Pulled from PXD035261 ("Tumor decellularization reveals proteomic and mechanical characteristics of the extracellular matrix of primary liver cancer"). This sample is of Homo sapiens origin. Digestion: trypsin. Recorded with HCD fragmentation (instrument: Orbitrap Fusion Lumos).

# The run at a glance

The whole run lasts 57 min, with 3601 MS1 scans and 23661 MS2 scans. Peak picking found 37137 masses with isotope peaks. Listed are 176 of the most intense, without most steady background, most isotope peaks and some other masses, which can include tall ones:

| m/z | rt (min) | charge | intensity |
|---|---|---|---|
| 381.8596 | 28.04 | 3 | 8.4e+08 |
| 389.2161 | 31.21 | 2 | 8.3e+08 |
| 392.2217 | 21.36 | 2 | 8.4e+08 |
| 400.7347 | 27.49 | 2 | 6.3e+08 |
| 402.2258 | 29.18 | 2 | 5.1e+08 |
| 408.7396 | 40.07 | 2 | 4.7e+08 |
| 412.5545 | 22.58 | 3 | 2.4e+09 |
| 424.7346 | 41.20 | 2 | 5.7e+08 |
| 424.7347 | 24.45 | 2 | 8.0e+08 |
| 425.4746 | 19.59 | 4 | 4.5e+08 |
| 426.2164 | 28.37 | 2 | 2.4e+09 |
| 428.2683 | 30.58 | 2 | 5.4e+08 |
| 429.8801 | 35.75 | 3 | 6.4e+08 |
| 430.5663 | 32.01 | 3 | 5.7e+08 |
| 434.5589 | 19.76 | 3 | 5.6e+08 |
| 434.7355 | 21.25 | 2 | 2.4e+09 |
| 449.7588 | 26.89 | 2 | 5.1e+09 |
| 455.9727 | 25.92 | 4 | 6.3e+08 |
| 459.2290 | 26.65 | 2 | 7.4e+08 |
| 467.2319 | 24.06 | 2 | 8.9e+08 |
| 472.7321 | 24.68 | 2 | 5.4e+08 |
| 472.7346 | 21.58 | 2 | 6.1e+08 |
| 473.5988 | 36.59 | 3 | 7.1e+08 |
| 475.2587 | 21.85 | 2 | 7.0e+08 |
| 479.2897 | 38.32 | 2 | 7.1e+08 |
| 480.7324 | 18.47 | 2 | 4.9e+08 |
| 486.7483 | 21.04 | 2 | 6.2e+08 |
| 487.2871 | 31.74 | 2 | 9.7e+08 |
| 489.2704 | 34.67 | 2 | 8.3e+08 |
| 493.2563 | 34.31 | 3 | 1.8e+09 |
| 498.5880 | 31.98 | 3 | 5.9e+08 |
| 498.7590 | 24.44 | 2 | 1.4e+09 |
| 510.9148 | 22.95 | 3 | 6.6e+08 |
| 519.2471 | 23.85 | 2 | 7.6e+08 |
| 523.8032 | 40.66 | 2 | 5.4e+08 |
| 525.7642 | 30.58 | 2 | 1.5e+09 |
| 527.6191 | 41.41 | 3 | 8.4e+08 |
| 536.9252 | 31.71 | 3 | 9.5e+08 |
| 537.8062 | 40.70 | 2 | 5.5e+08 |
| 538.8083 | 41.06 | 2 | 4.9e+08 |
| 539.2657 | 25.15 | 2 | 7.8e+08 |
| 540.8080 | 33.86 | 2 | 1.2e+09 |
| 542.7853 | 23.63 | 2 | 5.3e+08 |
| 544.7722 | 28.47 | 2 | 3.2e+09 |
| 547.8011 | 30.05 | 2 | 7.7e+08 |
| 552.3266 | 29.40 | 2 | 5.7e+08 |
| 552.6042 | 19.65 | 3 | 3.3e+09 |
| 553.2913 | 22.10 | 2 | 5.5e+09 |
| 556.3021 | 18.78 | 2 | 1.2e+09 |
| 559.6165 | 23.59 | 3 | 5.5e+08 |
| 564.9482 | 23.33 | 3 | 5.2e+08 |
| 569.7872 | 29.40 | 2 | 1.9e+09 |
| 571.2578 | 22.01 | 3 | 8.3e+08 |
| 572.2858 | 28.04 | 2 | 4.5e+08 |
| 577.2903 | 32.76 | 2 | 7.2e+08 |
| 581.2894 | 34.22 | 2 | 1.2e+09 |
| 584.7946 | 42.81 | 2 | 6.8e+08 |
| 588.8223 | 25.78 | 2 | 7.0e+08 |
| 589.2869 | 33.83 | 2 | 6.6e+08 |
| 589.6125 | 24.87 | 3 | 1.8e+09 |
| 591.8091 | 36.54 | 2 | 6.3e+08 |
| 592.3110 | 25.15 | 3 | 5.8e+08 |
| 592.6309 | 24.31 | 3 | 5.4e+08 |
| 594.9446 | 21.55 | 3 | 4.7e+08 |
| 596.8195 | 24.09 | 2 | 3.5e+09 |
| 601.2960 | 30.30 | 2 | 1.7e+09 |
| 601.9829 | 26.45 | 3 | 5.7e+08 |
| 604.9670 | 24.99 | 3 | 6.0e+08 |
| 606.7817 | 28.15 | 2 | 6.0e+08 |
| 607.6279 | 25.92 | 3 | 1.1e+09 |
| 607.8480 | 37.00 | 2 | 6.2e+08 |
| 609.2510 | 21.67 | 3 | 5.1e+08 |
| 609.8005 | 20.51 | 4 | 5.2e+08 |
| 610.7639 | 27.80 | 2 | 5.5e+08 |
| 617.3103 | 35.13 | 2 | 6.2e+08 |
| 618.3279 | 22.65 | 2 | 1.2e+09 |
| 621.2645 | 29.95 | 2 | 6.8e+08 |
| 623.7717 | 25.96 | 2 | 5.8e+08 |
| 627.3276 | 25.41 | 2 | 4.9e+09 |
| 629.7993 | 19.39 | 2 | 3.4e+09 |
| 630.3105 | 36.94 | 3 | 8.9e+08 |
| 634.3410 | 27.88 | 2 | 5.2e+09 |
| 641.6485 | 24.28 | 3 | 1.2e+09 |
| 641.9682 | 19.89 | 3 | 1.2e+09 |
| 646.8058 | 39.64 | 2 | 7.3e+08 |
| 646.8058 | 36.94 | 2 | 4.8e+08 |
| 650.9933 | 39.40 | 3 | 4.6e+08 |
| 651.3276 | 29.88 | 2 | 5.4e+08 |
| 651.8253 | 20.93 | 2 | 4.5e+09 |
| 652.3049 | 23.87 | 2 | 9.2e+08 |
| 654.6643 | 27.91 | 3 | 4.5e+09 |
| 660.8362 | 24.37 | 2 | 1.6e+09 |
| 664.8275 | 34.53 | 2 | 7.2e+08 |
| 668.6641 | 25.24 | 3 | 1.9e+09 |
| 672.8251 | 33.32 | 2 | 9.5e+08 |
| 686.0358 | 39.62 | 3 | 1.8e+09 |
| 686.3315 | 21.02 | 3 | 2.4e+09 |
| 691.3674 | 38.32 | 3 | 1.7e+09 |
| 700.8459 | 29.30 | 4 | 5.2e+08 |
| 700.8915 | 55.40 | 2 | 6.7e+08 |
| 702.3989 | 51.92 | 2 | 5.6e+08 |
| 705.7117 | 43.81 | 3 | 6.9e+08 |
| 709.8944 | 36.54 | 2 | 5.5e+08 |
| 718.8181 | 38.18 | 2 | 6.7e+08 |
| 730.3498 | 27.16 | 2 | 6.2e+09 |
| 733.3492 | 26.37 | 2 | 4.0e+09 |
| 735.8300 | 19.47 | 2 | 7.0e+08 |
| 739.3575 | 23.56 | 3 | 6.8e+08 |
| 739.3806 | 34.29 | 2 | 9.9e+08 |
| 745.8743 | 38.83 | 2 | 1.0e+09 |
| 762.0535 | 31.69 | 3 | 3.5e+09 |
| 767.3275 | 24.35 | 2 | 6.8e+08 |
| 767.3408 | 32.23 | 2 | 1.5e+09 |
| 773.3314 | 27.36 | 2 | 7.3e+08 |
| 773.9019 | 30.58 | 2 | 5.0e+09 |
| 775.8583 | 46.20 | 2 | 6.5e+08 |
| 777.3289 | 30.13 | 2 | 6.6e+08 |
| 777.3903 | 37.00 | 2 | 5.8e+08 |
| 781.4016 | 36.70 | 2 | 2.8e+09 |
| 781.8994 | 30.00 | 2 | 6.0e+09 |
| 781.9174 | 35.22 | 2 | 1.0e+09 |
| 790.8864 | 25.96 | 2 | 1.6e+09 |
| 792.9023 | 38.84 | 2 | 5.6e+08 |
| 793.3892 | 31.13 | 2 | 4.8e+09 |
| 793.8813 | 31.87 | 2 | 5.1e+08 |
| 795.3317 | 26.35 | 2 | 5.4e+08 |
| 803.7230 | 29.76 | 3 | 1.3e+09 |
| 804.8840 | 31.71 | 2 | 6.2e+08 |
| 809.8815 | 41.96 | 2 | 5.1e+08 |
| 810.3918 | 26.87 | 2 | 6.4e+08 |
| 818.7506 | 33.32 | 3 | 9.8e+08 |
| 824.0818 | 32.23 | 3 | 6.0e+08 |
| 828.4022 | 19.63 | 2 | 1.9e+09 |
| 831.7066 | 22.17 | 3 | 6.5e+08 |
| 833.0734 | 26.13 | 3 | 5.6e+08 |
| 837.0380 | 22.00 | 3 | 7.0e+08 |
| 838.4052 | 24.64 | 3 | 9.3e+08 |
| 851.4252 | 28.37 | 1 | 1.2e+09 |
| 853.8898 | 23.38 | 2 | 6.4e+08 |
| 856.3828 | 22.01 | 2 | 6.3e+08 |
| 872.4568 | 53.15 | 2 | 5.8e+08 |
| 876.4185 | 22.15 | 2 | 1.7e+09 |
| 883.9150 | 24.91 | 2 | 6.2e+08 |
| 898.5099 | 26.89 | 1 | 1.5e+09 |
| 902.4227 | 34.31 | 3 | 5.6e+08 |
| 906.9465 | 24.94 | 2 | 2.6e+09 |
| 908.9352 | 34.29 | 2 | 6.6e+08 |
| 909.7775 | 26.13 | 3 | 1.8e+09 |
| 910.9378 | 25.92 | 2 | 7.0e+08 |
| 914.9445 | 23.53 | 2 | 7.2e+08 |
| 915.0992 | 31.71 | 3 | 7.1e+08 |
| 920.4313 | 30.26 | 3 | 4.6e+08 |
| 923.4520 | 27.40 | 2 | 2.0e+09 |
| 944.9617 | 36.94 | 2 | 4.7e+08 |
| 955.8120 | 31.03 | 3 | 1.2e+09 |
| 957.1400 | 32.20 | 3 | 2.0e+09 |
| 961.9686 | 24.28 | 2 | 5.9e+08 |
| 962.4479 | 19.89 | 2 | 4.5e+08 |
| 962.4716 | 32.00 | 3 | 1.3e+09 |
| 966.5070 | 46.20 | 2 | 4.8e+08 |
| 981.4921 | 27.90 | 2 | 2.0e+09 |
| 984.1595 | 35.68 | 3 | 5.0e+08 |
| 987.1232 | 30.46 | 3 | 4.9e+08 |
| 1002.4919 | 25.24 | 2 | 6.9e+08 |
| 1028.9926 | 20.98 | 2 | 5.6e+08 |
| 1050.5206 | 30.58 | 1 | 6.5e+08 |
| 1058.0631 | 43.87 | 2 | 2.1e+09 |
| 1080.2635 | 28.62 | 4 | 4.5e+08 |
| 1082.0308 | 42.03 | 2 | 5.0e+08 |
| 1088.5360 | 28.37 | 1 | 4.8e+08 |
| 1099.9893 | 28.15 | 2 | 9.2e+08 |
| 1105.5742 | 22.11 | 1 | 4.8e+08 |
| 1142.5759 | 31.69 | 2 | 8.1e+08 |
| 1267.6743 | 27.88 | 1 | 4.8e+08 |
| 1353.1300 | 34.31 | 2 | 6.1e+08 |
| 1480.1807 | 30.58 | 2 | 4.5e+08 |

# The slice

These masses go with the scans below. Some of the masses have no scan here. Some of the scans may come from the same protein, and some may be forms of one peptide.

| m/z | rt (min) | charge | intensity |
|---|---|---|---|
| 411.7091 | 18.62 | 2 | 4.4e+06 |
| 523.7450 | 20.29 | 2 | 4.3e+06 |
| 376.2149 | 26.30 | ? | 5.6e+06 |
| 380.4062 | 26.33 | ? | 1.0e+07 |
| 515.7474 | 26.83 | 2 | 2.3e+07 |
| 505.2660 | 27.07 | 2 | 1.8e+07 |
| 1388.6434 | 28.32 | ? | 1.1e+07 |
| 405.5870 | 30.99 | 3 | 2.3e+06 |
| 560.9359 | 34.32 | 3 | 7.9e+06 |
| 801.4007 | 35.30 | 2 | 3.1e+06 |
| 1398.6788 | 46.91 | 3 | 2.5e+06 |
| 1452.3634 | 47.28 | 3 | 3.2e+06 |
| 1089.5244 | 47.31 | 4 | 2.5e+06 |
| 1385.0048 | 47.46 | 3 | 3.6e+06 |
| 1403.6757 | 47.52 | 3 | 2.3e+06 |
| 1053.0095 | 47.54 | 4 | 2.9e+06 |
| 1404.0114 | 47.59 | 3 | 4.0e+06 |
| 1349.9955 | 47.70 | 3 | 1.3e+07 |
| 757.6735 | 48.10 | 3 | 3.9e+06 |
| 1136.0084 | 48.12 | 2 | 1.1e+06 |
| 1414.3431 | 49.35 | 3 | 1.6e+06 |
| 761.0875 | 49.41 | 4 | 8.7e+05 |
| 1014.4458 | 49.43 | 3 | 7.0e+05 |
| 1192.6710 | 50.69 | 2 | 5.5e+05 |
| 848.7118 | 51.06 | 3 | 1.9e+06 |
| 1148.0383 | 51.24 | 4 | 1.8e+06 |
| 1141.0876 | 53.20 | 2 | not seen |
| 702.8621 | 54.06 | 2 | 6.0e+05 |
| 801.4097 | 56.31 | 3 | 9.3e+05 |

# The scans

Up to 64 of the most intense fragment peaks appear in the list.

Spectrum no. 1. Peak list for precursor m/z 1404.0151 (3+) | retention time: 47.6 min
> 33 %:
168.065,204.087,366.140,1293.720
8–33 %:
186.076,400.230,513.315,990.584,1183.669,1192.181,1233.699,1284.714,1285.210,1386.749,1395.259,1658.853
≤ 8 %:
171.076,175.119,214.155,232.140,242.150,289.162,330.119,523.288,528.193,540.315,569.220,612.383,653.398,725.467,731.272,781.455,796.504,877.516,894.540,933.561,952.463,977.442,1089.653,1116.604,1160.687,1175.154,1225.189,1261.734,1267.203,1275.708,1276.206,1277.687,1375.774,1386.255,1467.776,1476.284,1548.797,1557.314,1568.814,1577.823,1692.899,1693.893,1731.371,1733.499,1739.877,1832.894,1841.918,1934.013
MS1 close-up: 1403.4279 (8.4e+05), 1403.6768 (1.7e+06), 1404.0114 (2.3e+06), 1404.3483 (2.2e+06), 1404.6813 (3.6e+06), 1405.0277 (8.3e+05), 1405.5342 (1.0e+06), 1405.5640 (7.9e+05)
Interpretation: QLINALQIN[+1825.6610]NTAVGHALVLPAGR isolated at M+1 - 90%
Peak annotations: [(204.087, "oxonium HexNAc"), (366.140, "oxonium HexHexNAc"), (168.065, "oxonium HexNAc-2H2O"), (1293.720, "Y1 2+"), (186.076, "oxonium HexNAc-H2O"), (400.230, "y4"), (1395.259, "Y2 2+"), (513.315, "y5"), (990.584, "y10"), (1192.181, "Y0 2+"), (796.504, "y8"), (725.467, "y7"), (1476.284, "Y3 2+"), (1089.653, "y11"), (523.288, "b5-NH3"), (612.383, "y6"), (1557.314, "Y4 2+"), (1160.687, "y12"), (1375.774, "y14"), (528.193, "oxonium Hex2HexNAc"), (781.455, "b7"), (933.561, "y9"), (540.315, "b5"), (894.540, "b8"), (1261.734, "y13"), (653.398, "b6"), (232.140, "y2"), (242.150, "b2"), (877.516, "b8-NH3"), (175.119, "y1"), (214.155, "a2"), (1277.687, "b12-NH3")]

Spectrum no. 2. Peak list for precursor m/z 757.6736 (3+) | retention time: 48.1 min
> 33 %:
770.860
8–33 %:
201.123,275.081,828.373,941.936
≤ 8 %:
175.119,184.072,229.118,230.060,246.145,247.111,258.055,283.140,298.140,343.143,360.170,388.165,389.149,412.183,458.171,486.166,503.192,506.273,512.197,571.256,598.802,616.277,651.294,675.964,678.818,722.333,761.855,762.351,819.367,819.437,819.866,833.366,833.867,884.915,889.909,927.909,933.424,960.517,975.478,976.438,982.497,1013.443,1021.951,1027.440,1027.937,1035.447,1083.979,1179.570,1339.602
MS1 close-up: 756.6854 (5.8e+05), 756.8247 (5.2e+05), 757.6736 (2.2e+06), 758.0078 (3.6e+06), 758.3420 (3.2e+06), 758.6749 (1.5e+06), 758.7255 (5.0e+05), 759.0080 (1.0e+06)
Interpretation: DIC[+57.0215]NIDPSC[+57.0215]GFGSWRPSFR - 99%
Peak annotations: [(770.860, "y13 2+"), (828.373, "y14 2+"), (201.123, "a2"), (275.081, "internal-C[+57.0215]N"), (941.936, "y16 2+"), (1021.951, "y17 2+"), (884.915, "y15 2+"), (762.351, "y13-NH3 2+"), (503.192, "b4"), (229.118, "b2"), (389.149, "b3"), (506.273, "y4"), (761.855, "y13-H2O 2+"), (486.166, "b4-NH3"), (722.333, "y12 2+"), (616.277, "b5"), (819.866, "y14-NH3 2+"), (388.165, "internal-IC[+57.0215]N"), (1013.443, "y17-NH3 2+"), (975.478, "y8-NH3"), (175.119, "y1"), (678.818, "y11 2+"), (598.802, "y10 2+"), (933.424, "y16-NH3 2+"), (819.367, "y14-H2O 2+"), (1179.570, "y10-NH3"), (1339.602, "y11-NH3")]

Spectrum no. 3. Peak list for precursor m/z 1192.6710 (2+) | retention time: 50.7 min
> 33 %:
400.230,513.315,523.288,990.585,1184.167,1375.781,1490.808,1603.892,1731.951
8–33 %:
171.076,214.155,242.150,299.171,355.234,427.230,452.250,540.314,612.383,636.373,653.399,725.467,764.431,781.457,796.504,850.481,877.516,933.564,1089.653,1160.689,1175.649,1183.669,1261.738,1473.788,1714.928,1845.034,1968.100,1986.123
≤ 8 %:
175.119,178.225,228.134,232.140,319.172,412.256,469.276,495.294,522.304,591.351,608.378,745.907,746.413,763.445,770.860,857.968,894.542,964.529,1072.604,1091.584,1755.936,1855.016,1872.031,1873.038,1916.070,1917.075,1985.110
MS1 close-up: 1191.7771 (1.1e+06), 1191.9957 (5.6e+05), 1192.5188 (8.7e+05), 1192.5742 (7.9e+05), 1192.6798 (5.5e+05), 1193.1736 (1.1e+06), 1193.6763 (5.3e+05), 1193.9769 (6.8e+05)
Interpretation: QLINALQIN[+0.9840]NTAVGHALVLPAGR - 95%
Peak annotations: [(1490.808, "y15"), (400.230, "y4"), (1375.781, "y14"), (523.288, "b5-NH3"), (1603.892, "y16"), (513.315, "y5"), (1184.167, "prec-NH3 2+"), (1731.951, "y17"), (990.585, "y10"), (540.314, "b5"), (796.504, "y8"), (725.467, "y7"), (242.150, "b2"), (1845.034, "y18"), (1261.738, "y13"), (612.383, "y6"), (299.171, "internal-INA"), (1714.928, "y17-NH3"), (1089.653, "y11"), (355.234, "b3"), (427.230, "internal-NALQ"), (653.399, "b6"), (1183.669, "prec-H2O 2+"), (452.250, "b4-NH3"), (636.373, "b6-NH3"), (214.155, "a2"), (781.457, "b7"), (1160.689, "y12"), (877.516, "b8-NH3"), (933.564, "y9"), (1473.788, "y15-NH3"), (764.431, "b7-NH3"), (1986.123, "b19 M+1"), (1968.100, "b19-NH3"), (1855.016, "b18-NH3"), (1917.075, "y19 M+1"), (175.119, "y1"), (412.256, "internal-LINA"), (522.304, "b5-H2O"), (228.134, "internal-IN"), (1873.038, "b18 M+1"), (746.413, "y15 2+ M+1"), (745.907, "y15 2+"), (1916.070, "y19"), (1755.936, "b17-NH3"), (857.968, "y17-NH3 2+"), (894.542, "b8"), (1985.110, "b19"), (1872.031, "b18"), (232.140, "y2"), (763.445, "b7-H2O"), (469.276, "b4")]

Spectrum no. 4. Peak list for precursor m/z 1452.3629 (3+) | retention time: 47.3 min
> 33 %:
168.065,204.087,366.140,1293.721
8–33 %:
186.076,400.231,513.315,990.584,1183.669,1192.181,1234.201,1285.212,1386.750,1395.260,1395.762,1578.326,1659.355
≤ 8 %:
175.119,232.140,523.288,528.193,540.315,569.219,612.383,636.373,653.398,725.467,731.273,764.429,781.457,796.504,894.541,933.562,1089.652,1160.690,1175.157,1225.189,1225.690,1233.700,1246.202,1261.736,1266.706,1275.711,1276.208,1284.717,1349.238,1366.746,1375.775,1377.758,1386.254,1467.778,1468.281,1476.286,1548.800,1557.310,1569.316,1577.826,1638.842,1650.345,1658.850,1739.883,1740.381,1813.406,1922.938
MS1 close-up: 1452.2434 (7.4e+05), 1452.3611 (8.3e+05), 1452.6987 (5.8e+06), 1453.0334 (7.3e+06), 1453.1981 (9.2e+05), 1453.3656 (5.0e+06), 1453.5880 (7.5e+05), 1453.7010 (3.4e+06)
Interpretation: QLINALQIN[+1971.7189]NTAVGHALVLPAGR - 90%
Peak annotations: [(204.087, "oxonium HexNAc"), (366.140, "oxonium HexHexNAc"), (168.065, "oxonium HexNAc-2H2O"), (1293.721, "Y1 2+"), (1395.762, "Y2 2+ M+1"), (186.076, "oxonium HexNAc-H2O"), (400.231, "y4"), (1395.260, "Y2 2+"), (513.315, "y5"), (990.584, "y10"), (1192.181, "Y0 2+"), (796.504, "y8"), (725.467, "y7"), (1366.746, "Y1+Fuc 2+"), (1468.281, "Y2+Fuc 2+"), (612.383, "y6"), (528.193, "oxonium Hex2HexNAc"), (1089.652, "y11"), (1476.286, "Y3 2+"), (523.288, "b5-NH3"), (1160.690, "y12"), (1375.775, "y14"), (1557.310, "Y4 2+"), (781.457, "b7"), (540.315, "b5"), (1261.736, "y13"), (933.562, "y9"), (894.541, "b8"), (232.140, "y2"), (653.398, "b6"), (636.373, "b6-NH3"), (764.429, "b7-NH3"), (175.119, "y1")]

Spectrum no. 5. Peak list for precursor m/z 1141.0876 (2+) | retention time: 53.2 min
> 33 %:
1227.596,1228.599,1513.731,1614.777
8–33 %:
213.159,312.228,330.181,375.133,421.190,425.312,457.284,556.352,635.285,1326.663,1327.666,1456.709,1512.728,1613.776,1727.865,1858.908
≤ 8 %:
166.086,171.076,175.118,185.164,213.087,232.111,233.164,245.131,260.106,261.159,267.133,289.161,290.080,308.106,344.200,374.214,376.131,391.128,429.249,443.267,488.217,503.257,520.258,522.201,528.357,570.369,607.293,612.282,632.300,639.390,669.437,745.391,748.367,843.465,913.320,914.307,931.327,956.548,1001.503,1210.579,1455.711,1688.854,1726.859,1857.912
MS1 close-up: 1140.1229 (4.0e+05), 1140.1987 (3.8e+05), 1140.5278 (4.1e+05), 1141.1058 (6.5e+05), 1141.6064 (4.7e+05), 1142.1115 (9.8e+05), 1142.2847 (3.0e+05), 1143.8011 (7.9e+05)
Interpretation: none found

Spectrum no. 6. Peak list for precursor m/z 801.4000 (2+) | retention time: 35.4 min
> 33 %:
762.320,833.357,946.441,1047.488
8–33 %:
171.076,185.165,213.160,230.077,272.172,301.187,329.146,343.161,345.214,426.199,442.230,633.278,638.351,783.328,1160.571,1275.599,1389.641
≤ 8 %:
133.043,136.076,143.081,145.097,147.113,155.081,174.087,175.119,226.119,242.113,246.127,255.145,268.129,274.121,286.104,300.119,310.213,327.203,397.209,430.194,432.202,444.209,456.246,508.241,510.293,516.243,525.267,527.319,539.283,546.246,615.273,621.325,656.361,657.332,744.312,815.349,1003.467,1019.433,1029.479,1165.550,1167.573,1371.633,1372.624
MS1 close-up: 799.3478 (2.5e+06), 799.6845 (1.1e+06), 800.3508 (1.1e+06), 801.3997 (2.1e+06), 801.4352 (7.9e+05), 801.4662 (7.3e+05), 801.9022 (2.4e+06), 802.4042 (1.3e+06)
Interpretation: IVNDLTIAESNC[+57.0215]PR - 99%
Peak annotations: [(1047.488, "y9"), (833.357, "y7"), (946.441, "y8"), (762.320, "y6"), (1389.641, "y12"), (185.165, "a2"), (633.278, "y5"), (1160.571, "y10"), (442.230, "b4"), (1275.599, "y11"), (213.160, "b2"), (343.161, "internal-NDL"), (329.146, "internal-VND"), (638.351, "b6-H2O"), (230.077, "internal-ND"), (272.172, "y2"), (546.246, "y4"), (327.203, "b3"), (444.209, "internal-NDLT"), (175.119, "y1"), (1372.624, "y12-NH3"), (432.202, "y3"), (1029.479, "y9-H2O"), (255.145, "y2-NH3"), (1371.633, "y12-H2O"), (656.361, "b6"), (815.349, "y7-H2O"), (133.043, "immonium C(cam)"), (744.312, "y6-H2O")]

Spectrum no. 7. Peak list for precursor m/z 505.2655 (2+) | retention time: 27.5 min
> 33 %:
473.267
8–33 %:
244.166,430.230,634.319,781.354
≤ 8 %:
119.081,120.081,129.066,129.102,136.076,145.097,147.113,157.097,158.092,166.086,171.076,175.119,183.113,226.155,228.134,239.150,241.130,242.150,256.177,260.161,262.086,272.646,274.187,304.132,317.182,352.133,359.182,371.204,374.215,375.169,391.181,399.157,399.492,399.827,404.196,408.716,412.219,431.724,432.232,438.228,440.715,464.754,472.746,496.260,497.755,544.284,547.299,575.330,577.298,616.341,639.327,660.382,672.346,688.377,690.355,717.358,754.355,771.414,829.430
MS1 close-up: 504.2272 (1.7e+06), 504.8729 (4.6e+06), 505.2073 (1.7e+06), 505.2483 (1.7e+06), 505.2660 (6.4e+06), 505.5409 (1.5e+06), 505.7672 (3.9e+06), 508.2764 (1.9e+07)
Interpretation: VRN[+0.9840]GFLM[+15.9949]R - 50%
Peak annotations: [(473.267, "prec-CH4SO 2+"), (175.119, "y1"), (371.204, "b3"), (690.355, "y6-CH4SO"), (575.330, "y5-CH4SO"), (120.081, "immonium F"), (239.150, "b2-NH3"), (688.377, "b6"), (639.327, "y5"), (771.414, "b7-CH4SO"), (754.355, "y6"), (256.177, "b2"), (660.382, "a6"), (496.260, "prec-H2O 2+"), (158.092, "y1-NH3")]

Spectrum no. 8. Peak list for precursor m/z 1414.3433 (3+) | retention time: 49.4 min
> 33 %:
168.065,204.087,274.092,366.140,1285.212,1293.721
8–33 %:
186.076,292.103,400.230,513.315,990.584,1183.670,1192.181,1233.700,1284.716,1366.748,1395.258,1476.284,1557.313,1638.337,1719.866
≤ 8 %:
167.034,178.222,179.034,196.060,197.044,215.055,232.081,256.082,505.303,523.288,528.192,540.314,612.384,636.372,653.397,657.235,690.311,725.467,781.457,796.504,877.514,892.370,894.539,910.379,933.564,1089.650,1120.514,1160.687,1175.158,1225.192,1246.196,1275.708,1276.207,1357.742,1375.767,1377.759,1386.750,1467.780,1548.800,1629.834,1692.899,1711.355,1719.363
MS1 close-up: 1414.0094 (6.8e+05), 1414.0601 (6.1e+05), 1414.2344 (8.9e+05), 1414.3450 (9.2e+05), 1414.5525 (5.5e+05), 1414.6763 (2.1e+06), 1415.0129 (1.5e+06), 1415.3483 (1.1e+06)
Interpretation: QLINALQIN[+1856.6556]NTAVGHALVLPAGR isolated at M+1 - 90%
Peak annotations: [(204.087, "oxonium HexNAc"), (1293.721, "Y1 2+"), (274.092, "oxonium NeuAc-H2O"), (366.140, "oxonium HexHexNAc"), (168.065, "oxonium HexNAc-2H2O"), (400.230, "y4"), (292.103, "oxonium NeuAc"), (186.076, "oxonium HexNAc-H2O"), (513.315, "y5"), (1557.313, "Y4 2+"), (1192.181, "Y0 2+"), (990.584, "y10"), (1395.258, "Y2 2+"), (1638.337, "Y5 2+"), (1476.284, "Y3 2+"), (1366.748, "Y1+Fuc 2+"), (796.504, "y8"), (725.467, "y7"), (528.192, "oxonium Hex2HexNAc"), (657.235, "oxonium HexHexNAcNeuAc"), (523.288, "b5-NH3"), (1089.650, "y11"), (1160.687, "y12"), (612.384, "y6"), (933.564, "y9"), (781.457, "b7"), (540.314, "b5"), (877.514, "b8-NH3"), (636.372, "b6-NH3"), (894.539, "b8"), (653.397, "b6")]

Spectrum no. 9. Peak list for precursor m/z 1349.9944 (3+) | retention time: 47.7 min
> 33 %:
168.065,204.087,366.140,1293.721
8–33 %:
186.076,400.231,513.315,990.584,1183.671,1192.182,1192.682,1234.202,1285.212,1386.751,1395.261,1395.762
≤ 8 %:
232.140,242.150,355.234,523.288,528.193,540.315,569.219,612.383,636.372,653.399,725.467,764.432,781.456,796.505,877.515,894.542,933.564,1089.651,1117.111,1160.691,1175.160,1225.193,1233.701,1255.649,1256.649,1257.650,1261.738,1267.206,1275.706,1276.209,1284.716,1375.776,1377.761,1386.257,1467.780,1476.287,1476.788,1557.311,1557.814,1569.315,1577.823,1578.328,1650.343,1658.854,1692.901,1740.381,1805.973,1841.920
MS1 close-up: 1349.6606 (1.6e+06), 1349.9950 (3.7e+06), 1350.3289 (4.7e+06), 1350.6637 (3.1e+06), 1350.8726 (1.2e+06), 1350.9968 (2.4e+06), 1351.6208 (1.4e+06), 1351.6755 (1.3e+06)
Interpretation: QLINALQIN[+1663.6082]NTAVGHALVLPAGR isolated at M+1 - 90%
Peak annotations: [(204.087, "oxonium HexNAc"), (366.140, "oxonium HexHexNAc"), (168.065, "oxonium HexNAc-2H2O"), (1293.721, "Y1 2+"), (186.076, "oxonium HexNAc-H2O"), (400.231, "y4"), (1395.762, "Y2 2+ M+1"), (513.315, "y5"), (1192.682, "Y0 2+ M+1"), (990.584, "y10"), (1395.261, "Y2 2+"), (1192.182, "Y0 2+"), (1476.788, "Y3 2+ M+1"), (725.467, "y7"), (796.505, "y8"), (612.383, "y6"), (523.288, "b5-NH3"), (1557.814, "Y4 2+ M+1"), (1089.651, "y11"), (1476.287, "Y3 2+"), (933.564, "y9"), (1375.776, "y14"), (540.315, "b5"), (1160.691, "y12"), (1261.738, "y13"), (781.456, "b7"), (242.150, "b2"), (636.372, "b6-NH3"), (653.399, "b6"), (528.193, "oxonium Hex2HexNAc"), (1557.311, "Y4 2+"), (894.542, "b8"), (877.515, "b8-NH3"), (232.140, "y2"), (764.432, "b7-NH3"), (355.234, "b3")]

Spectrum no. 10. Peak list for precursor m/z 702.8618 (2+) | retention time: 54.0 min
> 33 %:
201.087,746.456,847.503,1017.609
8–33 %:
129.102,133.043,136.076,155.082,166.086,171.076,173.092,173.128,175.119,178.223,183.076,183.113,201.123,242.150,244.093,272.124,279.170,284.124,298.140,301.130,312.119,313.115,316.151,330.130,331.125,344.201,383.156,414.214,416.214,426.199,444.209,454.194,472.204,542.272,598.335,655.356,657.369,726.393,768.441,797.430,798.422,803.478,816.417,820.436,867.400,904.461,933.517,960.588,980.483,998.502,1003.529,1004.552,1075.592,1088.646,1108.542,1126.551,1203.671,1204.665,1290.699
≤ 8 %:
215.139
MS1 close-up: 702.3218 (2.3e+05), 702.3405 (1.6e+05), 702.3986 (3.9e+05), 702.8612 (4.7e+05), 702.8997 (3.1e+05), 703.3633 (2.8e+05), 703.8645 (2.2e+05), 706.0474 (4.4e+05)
Interpretation: EAEAAIYHLQLF - 99%
Peak annotations: [(201.087, "b2"), (383.156, "b4-H2O"), (312.119, "b3-H2O"), (183.076, "b2-H2O"), (173.092, "a2"), (414.214, "internal-IYH"), (279.170, "y2"), (1108.542, "b10-H2O"), (444.209, "a5"), (166.086, "y1"), (1004.552, "y8"), (454.194, "b5-H2O"), (1075.592, "y9"), (1126.551, "b10"), (542.272, "internal-YHLQ"), (330.130, "b3"), (136.076, "immonium Y"), (820.436, "y6"), (933.517, "y7"), (657.369, "y5"), (272.124, "internal-AEA"), (998.502, "b9"), (980.483, "b9-H2O"), (472.204, "b5"), (867.400, "b8-H2O")]

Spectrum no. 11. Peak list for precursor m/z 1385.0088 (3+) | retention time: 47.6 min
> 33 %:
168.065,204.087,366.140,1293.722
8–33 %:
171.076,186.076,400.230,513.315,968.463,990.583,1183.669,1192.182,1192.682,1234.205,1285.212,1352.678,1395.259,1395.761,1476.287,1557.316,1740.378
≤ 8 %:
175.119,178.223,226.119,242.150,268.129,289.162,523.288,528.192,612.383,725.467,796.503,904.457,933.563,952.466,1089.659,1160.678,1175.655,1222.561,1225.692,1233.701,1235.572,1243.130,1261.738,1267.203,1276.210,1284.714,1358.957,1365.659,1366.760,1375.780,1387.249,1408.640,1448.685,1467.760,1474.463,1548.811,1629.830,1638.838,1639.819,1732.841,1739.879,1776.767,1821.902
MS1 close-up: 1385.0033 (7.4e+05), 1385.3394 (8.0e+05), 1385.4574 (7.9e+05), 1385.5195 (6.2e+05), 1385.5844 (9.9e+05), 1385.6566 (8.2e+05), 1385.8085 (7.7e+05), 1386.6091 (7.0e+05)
Interpretation: QLINALQIN[+1768.6395]NTAVGHALVLPAGR isolated at M+1 - 90%
Peak annotations: [(204.087, "oxonium HexNAc"), (366.140, "oxonium HexHexNAc"), (168.065, "oxonium HexNAc-2H2O"), (1293.722, "Y1 2+"), (186.076, "oxonium HexNAc-H2O"), (400.230, "y4"), (1395.761, "Y2 2+ M+1"), (1192.682, "Y0 2+ M+1"), (513.315, "y5"), (990.583, "y10"), (1476.287, "Y3 2+"), (1395.259, "Y2 2+"), (1192.182, "Y0 2+"), (1557.316, "Y4 2+"), (796.503, "y8"), (528.192, "oxonium Hex2HexNAc"), (226.119, "internal-PAG"), (725.467, "y7"), (523.288, "b5-NH3"), (242.150, "b2"), (612.383, "y6"), (175.119, "y1"), (1089.659, "y11"), (1261.738, "y13"), (933.563, "y9"), (1366.760, "Y1+Fuc 2+"), (1375.780, "y14")]

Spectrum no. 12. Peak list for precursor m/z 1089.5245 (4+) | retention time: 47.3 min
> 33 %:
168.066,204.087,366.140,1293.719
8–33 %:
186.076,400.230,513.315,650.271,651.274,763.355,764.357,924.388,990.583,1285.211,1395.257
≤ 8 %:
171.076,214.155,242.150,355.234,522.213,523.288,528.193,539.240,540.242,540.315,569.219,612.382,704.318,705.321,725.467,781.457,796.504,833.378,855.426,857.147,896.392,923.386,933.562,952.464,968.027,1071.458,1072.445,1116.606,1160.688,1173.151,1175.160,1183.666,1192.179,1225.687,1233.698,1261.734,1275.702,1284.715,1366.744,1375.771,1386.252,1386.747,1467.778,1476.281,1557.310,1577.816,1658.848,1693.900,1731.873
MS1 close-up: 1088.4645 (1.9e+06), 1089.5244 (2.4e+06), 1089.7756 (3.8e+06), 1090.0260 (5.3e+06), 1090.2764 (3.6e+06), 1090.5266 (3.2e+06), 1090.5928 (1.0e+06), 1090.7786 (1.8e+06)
Interpretation: QLINALQIN[+1971.7189]NTAVGHALVLPAGR - 90%
Peak annotations: [(204.087, "oxonium HexNAc"), (366.140, "oxonium HexHexNAc"), (168.066, "oxonium HexNAc-2H2O"), (1293.719, "Y1 2+"), (186.076, "oxonium HexNAc-H2O"), (400.230, "y4"), (1395.257, "Y2 2+"), (513.315, "y5"), (990.583, "y10"), (1192.179, "Y0 2+"), (523.288, "b5-NH3"), (725.467, "y7"), (1476.281, "Y3 2+"), (796.504, "y8"), (1557.310, "Y4 2+"), (242.150, "b2"), (1160.688, "y12"), (1366.744, "Y1+Fuc 2+"), (528.193, "oxonium Hex2HexNAc"), (1375.771, "y14"), (214.155, "a2"), (612.382, "y6"), (540.315, "b5"), (355.234, "b3"), (781.457, "b7"), (933.562, "y9"), (1261.734, "y13")]

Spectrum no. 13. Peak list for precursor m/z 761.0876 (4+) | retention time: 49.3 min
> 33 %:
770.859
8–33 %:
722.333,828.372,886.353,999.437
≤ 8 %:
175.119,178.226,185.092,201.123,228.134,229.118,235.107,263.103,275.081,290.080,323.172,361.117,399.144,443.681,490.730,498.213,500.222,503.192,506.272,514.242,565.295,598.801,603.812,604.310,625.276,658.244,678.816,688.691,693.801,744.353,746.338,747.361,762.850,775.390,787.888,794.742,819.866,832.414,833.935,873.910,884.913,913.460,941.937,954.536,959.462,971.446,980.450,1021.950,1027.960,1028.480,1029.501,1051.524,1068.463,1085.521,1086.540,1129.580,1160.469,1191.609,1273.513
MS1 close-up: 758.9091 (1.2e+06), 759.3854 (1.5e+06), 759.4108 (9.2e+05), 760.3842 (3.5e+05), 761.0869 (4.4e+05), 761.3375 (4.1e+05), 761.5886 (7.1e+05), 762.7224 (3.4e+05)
Against scan 2, the neutral mass is about 770.32 Da heavier. Shared peaks include that scan's y10 2+, y11 2+, y12 2+, y13 2+, y14 2+, y15 2+, y16 2+ and y17 2+. Shifted by that mass: scan 2's b2 to 999.437 (b8 here), b4 to 1273.513 (b10 here).
Interpretation: TC[+57.0215]HVC[+57.0215]LDIC[+57.0215]NIDPSC[+57.0215]GFGSWRPSFR - 99%
Peak annotations: [(770.859, "y13 2+"), (828.372, "y14 2+"), (886.353, "b7"), (999.437, "b8"), (722.333, "y12 2+"), (941.937, "y16 2+"), (514.242, "y13 3+"), (884.913, "y15 2+"), (678.816, "y11 2+"), (275.081, "internal-C[+57.0215]N"), (399.144, "b3"), (1021.950, "y17 2+"), (1273.513, "b10"), (658.244, "b5"), (498.213, "b4"), (443.681, "b7 2+"), (506.272, "y4"), (228.134, "internal-NI"), (235.107, "internal-SF"), (201.123, "internal-LD-CO"), (175.119, "y1"), (598.801, "y10 2+"), (693.801, "b11 2+"), (500.222, "b8 2+"), (819.866, "y14-NH3 2+"), (971.446, "a8"), (503.192, "internal-DIC[+57.0215]N"), (229.118, "internal-LD"), (185.092, "internal-PS")]

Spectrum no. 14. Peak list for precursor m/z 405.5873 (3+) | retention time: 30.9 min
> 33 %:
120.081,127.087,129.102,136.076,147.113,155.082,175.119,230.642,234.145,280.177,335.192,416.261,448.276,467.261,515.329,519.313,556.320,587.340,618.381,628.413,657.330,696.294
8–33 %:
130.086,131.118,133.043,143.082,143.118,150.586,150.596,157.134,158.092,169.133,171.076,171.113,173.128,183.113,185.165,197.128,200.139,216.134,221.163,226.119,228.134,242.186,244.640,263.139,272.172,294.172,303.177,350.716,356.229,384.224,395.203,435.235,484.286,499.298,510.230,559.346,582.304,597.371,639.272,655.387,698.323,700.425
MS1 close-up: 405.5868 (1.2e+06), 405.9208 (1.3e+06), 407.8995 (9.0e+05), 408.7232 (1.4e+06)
Interpretation: IKNLQVALTSK - 95%
Peak annotations: [(129.102, "y1-H2O"), (335.192, "y3"), (519.313, "y5"), (234.145, "y2"), (147.113, "y1"), (448.276, "y4"), (618.381, "y6"), (130.086, "y1-NH3"), (356.229, "b3"), (216.134, "y2-H2O"), (484.286, "internal-KNLQ"), (597.371, "b5"), (242.186, "b2")]

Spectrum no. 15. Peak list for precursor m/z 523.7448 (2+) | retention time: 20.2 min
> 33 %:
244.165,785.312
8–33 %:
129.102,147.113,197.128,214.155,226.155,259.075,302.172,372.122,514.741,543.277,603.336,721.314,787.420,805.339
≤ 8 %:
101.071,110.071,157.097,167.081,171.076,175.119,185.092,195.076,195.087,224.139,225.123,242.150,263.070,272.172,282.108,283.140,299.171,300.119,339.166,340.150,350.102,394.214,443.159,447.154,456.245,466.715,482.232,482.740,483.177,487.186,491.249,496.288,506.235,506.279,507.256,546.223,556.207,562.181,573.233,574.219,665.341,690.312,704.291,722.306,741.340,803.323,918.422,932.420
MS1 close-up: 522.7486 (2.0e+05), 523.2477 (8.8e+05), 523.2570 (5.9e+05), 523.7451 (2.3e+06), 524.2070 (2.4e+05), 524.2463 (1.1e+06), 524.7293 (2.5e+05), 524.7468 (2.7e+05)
Interpretation: QLDM[+15.9949]SPDPK - 99%
Peak annotations: [(244.165, "y2"), (785.312, "b7-H2O"), (226.155, "y2-H2O"), (129.102, "y1-H2O"), (805.339, "y7"), (543.277, "y5"), (514.741, "prec-H2O 2+"), (214.155, "a2"), (147.113, "y1"), (456.245, "y4"), (242.150, "b2"), (487.186, "b4-NH3"), (340.150, "b3-NH3"), (741.340, "y7-CH4SO"), (167.081, "internal-SP-H2O"), (263.070, "internal-DM[+15.9949]"), (225.123, "b2-NH3"), (574.219, "b5-NH3"), (282.108, "internal-SPD-H2O"), (157.097, "internal-SP-CO"), (185.092, "internal-SP"), (690.312, "y6"), (350.102, "internal-DM[+15.9949]S"), (101.071, "a1"), (339.166, "b3-H2O"), (447.154, "internal-DM[+15.9949]SP"), (300.119, "internal-SPD"), (224.139, "b2-H2O"), (918.422, "y8"), (803.323, "b7"), (573.233, "b5-H2O")]

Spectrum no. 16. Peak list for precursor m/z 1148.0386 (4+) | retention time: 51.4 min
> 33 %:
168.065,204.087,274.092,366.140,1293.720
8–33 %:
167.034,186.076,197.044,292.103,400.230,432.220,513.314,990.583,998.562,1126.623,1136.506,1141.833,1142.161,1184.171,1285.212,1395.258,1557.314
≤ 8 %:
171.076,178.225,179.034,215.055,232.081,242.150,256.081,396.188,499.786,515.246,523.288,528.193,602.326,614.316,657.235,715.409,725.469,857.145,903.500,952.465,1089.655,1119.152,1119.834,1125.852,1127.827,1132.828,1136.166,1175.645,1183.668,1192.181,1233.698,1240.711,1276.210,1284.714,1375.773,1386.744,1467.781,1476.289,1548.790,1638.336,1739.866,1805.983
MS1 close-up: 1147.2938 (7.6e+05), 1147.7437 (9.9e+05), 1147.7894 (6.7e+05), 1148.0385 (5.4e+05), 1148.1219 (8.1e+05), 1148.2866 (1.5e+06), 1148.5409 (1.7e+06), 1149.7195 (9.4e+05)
Interpretation: QLINALQIN[+2204.7724]NTAVGHALVLPAGR isolated at M+1 - 90%
Peak annotations: [(274.092, "oxonium NeuAc-H2O"), (204.087, "oxonium HexNAc"), (366.140, "oxonium HexHexNAc"), (1293.720, "Y1 2+"), (168.065, "oxonium HexNAc-2H2O"), (292.103, "oxonium NeuAc"), (186.076, "oxonium HexNAc-H2O"), (400.230, "y4"), (513.314, "y5"), (990.583, "y10"), (1557.314, "Y4 2+"), (1395.258, "Y2 2+"), (1192.181, "Y0 2+"), (657.235, "oxonium HexHexNAcNeuAc"), (1476.289, "Y3 2+"), (528.193, "oxonium Hex2HexNAc"), (523.288, "b5-NH3"), (1119.152, "y22-H2O 2+"), (1375.773, "y14"), (725.469, "y7"), (1638.336, "Y5 2+"), (242.150, "b2"), (1089.655, "y11")]

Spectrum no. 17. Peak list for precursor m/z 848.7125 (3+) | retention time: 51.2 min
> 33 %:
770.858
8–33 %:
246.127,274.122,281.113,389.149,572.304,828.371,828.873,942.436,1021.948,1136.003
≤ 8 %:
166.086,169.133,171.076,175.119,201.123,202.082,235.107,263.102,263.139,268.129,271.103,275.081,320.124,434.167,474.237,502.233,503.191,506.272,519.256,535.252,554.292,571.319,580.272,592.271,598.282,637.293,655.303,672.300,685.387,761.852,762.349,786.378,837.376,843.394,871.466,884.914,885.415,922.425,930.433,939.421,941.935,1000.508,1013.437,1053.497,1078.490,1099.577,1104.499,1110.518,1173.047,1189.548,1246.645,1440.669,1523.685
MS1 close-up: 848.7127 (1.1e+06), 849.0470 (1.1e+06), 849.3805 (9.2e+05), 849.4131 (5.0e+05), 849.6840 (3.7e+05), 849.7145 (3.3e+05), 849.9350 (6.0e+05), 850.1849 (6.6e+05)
Relative to scan 2, this peptide measures about 273.12 Da heavier. Recurring here: that scan's y1, y4, y13 2+, y14 2+, y15 2+, y16 2+ and y17 2+. Shifted by that mass: that scan's b2 to 502.233 (b4 here).
Interpretation: C[+57.0215]LDIC[+57.0215]NIDPSC[+57.0215]GFGSWRPSFR - 90%
Peak annotations: [(770.858, "y13 2+"), (389.149, "b3"), (246.127, "a2"), (1021.948, "y17 2+"), (1136.003, "y19 2+"), (828.873, "y14 2+ M+1"), (942.436, "y16 2+ M+1"), (274.122, "b2"), (828.371, "y14 2+"), (941.935, "y16 2+"), (762.349, "y13-NH3 2+"), (1078.490, "y18 2+"), (506.272, "y4"), (885.415, "y15 2+ M+1"), (235.107, "internal-SF"), (884.914, "y15 2+"), (175.119, "y1"), (474.237, "a4"), (502.233, "b4"), (1013.437, "y17-NH3 2+"), (275.081, "internal-C[+57.0215]N"), (761.852, "y13-H2O 2+"), (1523.685, "y13-NH3"), (503.191, "internal-DIC[+57.0215]N")]

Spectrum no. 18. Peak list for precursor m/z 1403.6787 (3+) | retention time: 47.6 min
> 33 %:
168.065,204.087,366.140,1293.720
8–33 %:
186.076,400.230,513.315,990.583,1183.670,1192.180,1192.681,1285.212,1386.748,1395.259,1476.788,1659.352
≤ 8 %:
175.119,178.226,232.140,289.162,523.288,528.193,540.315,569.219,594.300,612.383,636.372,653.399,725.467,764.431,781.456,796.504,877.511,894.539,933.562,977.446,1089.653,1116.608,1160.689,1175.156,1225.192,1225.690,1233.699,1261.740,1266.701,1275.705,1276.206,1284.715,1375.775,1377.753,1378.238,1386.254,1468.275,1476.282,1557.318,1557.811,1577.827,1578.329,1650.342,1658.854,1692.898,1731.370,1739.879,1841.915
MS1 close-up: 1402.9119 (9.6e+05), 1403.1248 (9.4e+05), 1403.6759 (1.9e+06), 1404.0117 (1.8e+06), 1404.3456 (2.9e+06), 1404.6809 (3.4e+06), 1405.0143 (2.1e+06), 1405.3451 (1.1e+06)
Interpretation: QLINALQIN[+1825.6610]NTAVGHALVLPAGR - 90%
Peak annotations: [(204.087, "oxonium HexNAc"), (366.140, "oxonium HexHexNAc"), (168.065, "oxonium HexNAc-2H2O"), (1293.720, "Y1 2+"), (186.076, "oxonium HexNAc-H2O"), (400.230, "y4"), (513.315, "y5"), (1192.681, "Y0 2+ M+1"), (1395.259, "Y2 2+"), (990.583, "y10"), (1476.788, "Y3 2+ M+1"), (1192.180, "Y0 2+"), (796.504, "y8"), (725.467, "y7"), (612.383, "y6"), (1557.811, "Y4 2+ M+1"), (523.288, "b5-NH3"), (1476.282, "Y3 2+"), (1089.653, "y11"), (1375.775, "y14"), (1160.689, "y12"), (933.562, "y9"), (1261.740, "y13"), (894.539, "b8"), (528.193, "oxonium Hex2HexNAc"), (781.456, "b7"), (232.140, "y2"), (877.511, "b8-NH3"), (540.315, "b5"), (764.431, "b7-NH3"), (636.372, "b6-NH3"), (175.119, "y1"), (653.399, "b6"), (1557.318, "Y4 2+")]

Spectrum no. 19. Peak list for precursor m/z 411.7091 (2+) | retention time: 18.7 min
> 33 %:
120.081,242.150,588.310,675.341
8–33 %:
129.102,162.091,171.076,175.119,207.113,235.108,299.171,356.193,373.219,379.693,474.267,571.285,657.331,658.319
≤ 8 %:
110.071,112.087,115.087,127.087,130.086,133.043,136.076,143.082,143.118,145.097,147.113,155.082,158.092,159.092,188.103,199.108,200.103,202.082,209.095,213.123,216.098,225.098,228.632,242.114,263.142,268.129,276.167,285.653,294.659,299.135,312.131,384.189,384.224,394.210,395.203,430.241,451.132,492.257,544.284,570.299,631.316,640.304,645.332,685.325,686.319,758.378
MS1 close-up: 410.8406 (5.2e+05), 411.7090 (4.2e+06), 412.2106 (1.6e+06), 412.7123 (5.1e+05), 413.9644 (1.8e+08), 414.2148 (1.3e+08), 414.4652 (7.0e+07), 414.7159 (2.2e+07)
Interpretation: FSNTPTR - 99%
Peak annotations: [(120.081, "immonium F"), (675.341, "y6"), (588.310, "y5"), (207.113, "a2"), (373.219, "y3"), (175.119, "y1"), (474.267, "y4"), (356.193, "y3-NH3"), (658.319, "y6-NH3"), (657.331, "y6-H2O"), (235.108, "b2"), (571.285, "y5-NH3"), (570.299, "y5-H2O"), (285.653, "y5-H2O 2+"), (188.103, "internal-NT-CO"), (216.098, "internal-NT"), (158.092, "y1-NH3"), (112.087, "immonium R-NH3"), (276.167, "y2"), (202.082, "internal-SN"), (199.108, "internal-TP"), (228.632, "y4-H2O 2+"), (294.659, "y5 2+")]

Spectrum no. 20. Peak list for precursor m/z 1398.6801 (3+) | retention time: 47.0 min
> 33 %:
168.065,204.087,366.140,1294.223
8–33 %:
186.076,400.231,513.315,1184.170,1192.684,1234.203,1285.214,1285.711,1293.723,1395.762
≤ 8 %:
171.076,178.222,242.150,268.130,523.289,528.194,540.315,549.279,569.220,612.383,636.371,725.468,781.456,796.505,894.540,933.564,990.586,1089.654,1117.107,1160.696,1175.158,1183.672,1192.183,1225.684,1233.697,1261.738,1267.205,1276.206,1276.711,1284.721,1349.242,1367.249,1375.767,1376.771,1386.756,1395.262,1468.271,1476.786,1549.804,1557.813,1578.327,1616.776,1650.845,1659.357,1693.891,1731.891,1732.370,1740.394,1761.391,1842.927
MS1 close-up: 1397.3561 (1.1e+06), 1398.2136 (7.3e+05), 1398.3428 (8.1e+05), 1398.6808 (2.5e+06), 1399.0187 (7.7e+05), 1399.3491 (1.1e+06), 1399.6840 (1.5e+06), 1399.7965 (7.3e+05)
Interpretation: QLINALQIN[+1809.6661]NTAVGHALVLPAGR isolated at M+1 - 90%
Peak annotations: [(204.087, "oxonium HexNAc"), (1294.223, "Y1 2+ M+1"), (366.140, "oxonium HexHexNAc"), (168.065, "oxonium HexNAc-2H2O"), (186.076, "oxonium HexNAc-H2O"), (1395.762, "Y2 2+ M+1"), (400.231, "y4"), (1293.723, "Y1 2+"), (513.315, "y5"), (1192.684, "Y0 2+ M+1"), (990.586, "y10"), (1261.738, "y13"), (1395.262, "Y2 2+"), (1276.711, "b12-H2O"), (725.468, "y7"), (796.505, "y8"), (523.289, "b5-NH3"), (1192.183, "Y0 2+"), (612.383, "y6"), (1160.696, "y12"), (1089.654, "y11"), (781.456, "b7"), (528.194, "oxonium Hex2HexNAc"), (540.315, "b5"), (933.564, "y9"), (242.150, "b2"), (636.371, "b6-NH3"), (894.540, "b8")]

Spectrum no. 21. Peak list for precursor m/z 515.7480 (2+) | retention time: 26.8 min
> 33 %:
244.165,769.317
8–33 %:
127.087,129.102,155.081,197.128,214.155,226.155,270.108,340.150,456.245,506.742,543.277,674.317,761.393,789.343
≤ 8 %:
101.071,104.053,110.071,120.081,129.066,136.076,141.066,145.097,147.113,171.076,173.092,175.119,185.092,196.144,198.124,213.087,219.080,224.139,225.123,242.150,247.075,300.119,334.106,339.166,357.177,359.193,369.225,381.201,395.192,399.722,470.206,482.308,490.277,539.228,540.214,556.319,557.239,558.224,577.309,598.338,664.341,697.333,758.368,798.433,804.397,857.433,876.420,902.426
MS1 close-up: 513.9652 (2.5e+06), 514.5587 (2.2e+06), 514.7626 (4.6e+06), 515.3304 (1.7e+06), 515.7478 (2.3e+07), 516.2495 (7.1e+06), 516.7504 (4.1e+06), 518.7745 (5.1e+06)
Relative to scan 15, the neutral mass is about 15.99 Da lighter. The peaks in common include scan 15's b2, y1, y2, y4 and y5. Moved by the same mass: scan 15's y6 to 674.317, y7 to 789.343, y8 to 902.426.
Interpretation: QLDMSPDPK - 99%
Peak annotations: [(244.165, "y2"), (769.317, "b7-H2O"), (543.277, "y5"), (789.343, "y7"), (214.155, "a2"), (456.245, "y4"), (340.150, "b3-NH3"), (226.155, "y2-H2O"), (674.317, "y6"), (506.742, "prec-H2O 2+"), (129.102, "y1-H2O"), (147.113, "y1"), (225.123, "b2-NH3"), (339.166, "b3-H2O"), (557.239, "b5-H2O"), (213.087, "internal-PD"), (219.080, "internal-MS"), (224.139, "b2-H2O"), (300.119, "internal-SPD"), (902.426, "y8"), (558.224, "b5-NH3"), (470.206, "b4-H2O"), (334.106, "internal-DMS"), (357.177, "b3"), (242.150, "b2"), (247.075, "internal-DM"), (104.053, "immonium M"), (185.092, "internal-SP"), (101.071, "a1"), (359.193, "y3")]

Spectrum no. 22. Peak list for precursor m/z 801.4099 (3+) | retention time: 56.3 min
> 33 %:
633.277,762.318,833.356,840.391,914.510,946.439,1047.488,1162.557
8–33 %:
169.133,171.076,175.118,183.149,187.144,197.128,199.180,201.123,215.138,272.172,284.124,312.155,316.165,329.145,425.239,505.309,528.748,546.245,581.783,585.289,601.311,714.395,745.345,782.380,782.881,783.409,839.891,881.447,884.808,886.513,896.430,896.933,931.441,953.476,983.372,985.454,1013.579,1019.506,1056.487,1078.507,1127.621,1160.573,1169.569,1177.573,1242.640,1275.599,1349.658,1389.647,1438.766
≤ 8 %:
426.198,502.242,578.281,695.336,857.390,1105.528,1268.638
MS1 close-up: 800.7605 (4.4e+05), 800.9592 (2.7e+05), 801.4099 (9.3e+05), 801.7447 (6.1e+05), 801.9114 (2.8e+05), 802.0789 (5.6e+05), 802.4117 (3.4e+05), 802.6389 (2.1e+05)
Compared with scan 6, the neutral mass is about 800.42 Da heavier. Recurring here: that scan's y5, y6, y7, y8, y9, y10, y11 and y12. Shifted by that mass: that scan's b2 to 1013.579 (b9 here), b3 to 1127.621 (b10 here), b4 to 1242.640 (b11 here).
Interpretation: MRDVVLSIVNDLTIAESNC[+57.0215]PR - 99%
Peak annotations: [(833.356, "y7"), (1047.488, "y9"), (946.439, "y8"), (762.318, "y6"), (914.510, "b8"), (633.277, "y5"), (714.395, "b6"), (1242.640, "b11"), (1013.579, "b9"), (783.409, "b7-H2O"), (1389.647, "y12"), (1275.599, "y11"), (175.118, "y1"), (201.123, "internal-LS"), (187.144, "internal-LT-CO"), (272.172, "y2"), (601.311, "b5"), (886.513, "a8"), (546.245, "y4"), (1160.573, "y10"), (329.145, "internal-VND"), (1438.766, "b13-H2O"), (215.138, "internal-LT"), (1127.621, "b10"), (197.128, "internal-LT-H2O"), (502.242, "b4")]

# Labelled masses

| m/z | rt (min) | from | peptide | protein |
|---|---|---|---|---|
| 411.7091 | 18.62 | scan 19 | FSNTPTR | COL6A3 |
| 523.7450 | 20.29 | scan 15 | QLDM[+15.9949]SPDPK | COL6A3 |
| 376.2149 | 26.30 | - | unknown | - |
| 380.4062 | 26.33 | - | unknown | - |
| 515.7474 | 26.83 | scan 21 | QLDMSPDPK | COL6A3 |
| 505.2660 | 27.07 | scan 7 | VRN[+0.9840]GFLM[+15.9949]R (uncertain) | COL6A3, if the peptide is right |
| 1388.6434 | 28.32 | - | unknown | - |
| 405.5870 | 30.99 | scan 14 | IKNLQVALTSK | COL6A3 |
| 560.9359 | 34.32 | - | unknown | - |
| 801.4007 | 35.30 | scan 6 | IVNDLTIAESNC[+57.0215]PR | COL6A3 |
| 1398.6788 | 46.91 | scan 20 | QLINALQIN[+1809.6661]NTAVGHALVLPAGR isolated at M+1 | COL6A3 |
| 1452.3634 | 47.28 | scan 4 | QLINALQIN[+1971.7189]NTAVGHALVLPAGR | COL6A3 |
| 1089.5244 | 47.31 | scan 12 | QLINALQIN[+1971.7189]NTAVGHALVLPAGR | COL6A3 |
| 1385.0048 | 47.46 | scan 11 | QLINALQIN[+1768.6395]NTAVGHALVLPAGR isolated at M+1 | COL6A3 |
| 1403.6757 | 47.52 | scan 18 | QLINALQIN[+1825.6610]NTAVGHALVLPAGR | COL6A3 |
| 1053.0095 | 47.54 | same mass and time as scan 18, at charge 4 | QLINALQIN[+1825.6610]NTAVGHALVLPAGR | COL6A3 |
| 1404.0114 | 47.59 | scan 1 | QLINALQIN[+1825.6610]NTAVGHALVLPAGR isolated at M+1 | COL6A3 |
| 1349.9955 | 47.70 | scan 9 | QLINALQIN[+1663.6082]NTAVGHALVLPAGR isolated at M+1 | COL6A3 |
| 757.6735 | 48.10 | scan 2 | DIC[+57.0215]NIDPSC[+57.0215]GFGSWRPSFR | COL6A3 |
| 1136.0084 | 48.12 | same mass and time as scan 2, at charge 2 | DIC[+57.0215]NIDPSC[+57.0215]GFGSWRPSFR | COL6A3 |
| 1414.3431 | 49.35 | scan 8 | QLINALQIN[+1856.6556]NTAVGHALVLPAGR isolated at M+1 | COL6A3 |
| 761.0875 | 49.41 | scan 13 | TC[+57.0215]HVC[+57.0215]LDIC[+57.0215]NIDPSC[+57.0215]GFGSWRPSFR | COL6A3 |
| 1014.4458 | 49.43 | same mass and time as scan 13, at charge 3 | TC[+57.0215]HVC[+57.0215]LDIC[+57.0215]NIDPSC[+57.0215]GFGSWRPSFR | COL6A3 |
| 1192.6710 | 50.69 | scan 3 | QLINALQIN[+0.9840]NTAVGHALVLPAGR | COL6A3 |
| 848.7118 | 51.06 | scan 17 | C[+57.0215]LDIC[+57.0215]NIDPSC[+57.0215]GFGSWRPSFR | COL6A3 |
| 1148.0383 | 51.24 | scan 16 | QLINALQIN[+2204.7724]NTAVGHALVLPAGR isolated at M+1 | COL6A3 |
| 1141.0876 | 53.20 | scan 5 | unknown | - |
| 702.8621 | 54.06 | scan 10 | EAEAAIYHLQLF | PKM |
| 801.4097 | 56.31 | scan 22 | MRDVVLSIVNDLTIAESNC[+57.0215]PR | COL6A3 |

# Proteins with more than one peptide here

- Scans 1, 2, 3, 4, 6, 8, 9, 11, 12, 13, 14, 15, 16, 17, 18, 19, 20, 21 and 22: 9 peptides of Collagen alpha-3(VI) chain (COL6A3, P12111). These scans cover residues 2421-2441, 2473-2483, 2515-2521, 2550-2572, 2583-2607 and 2648-2656 of its 3177 residues. Scan 7 may belong here too.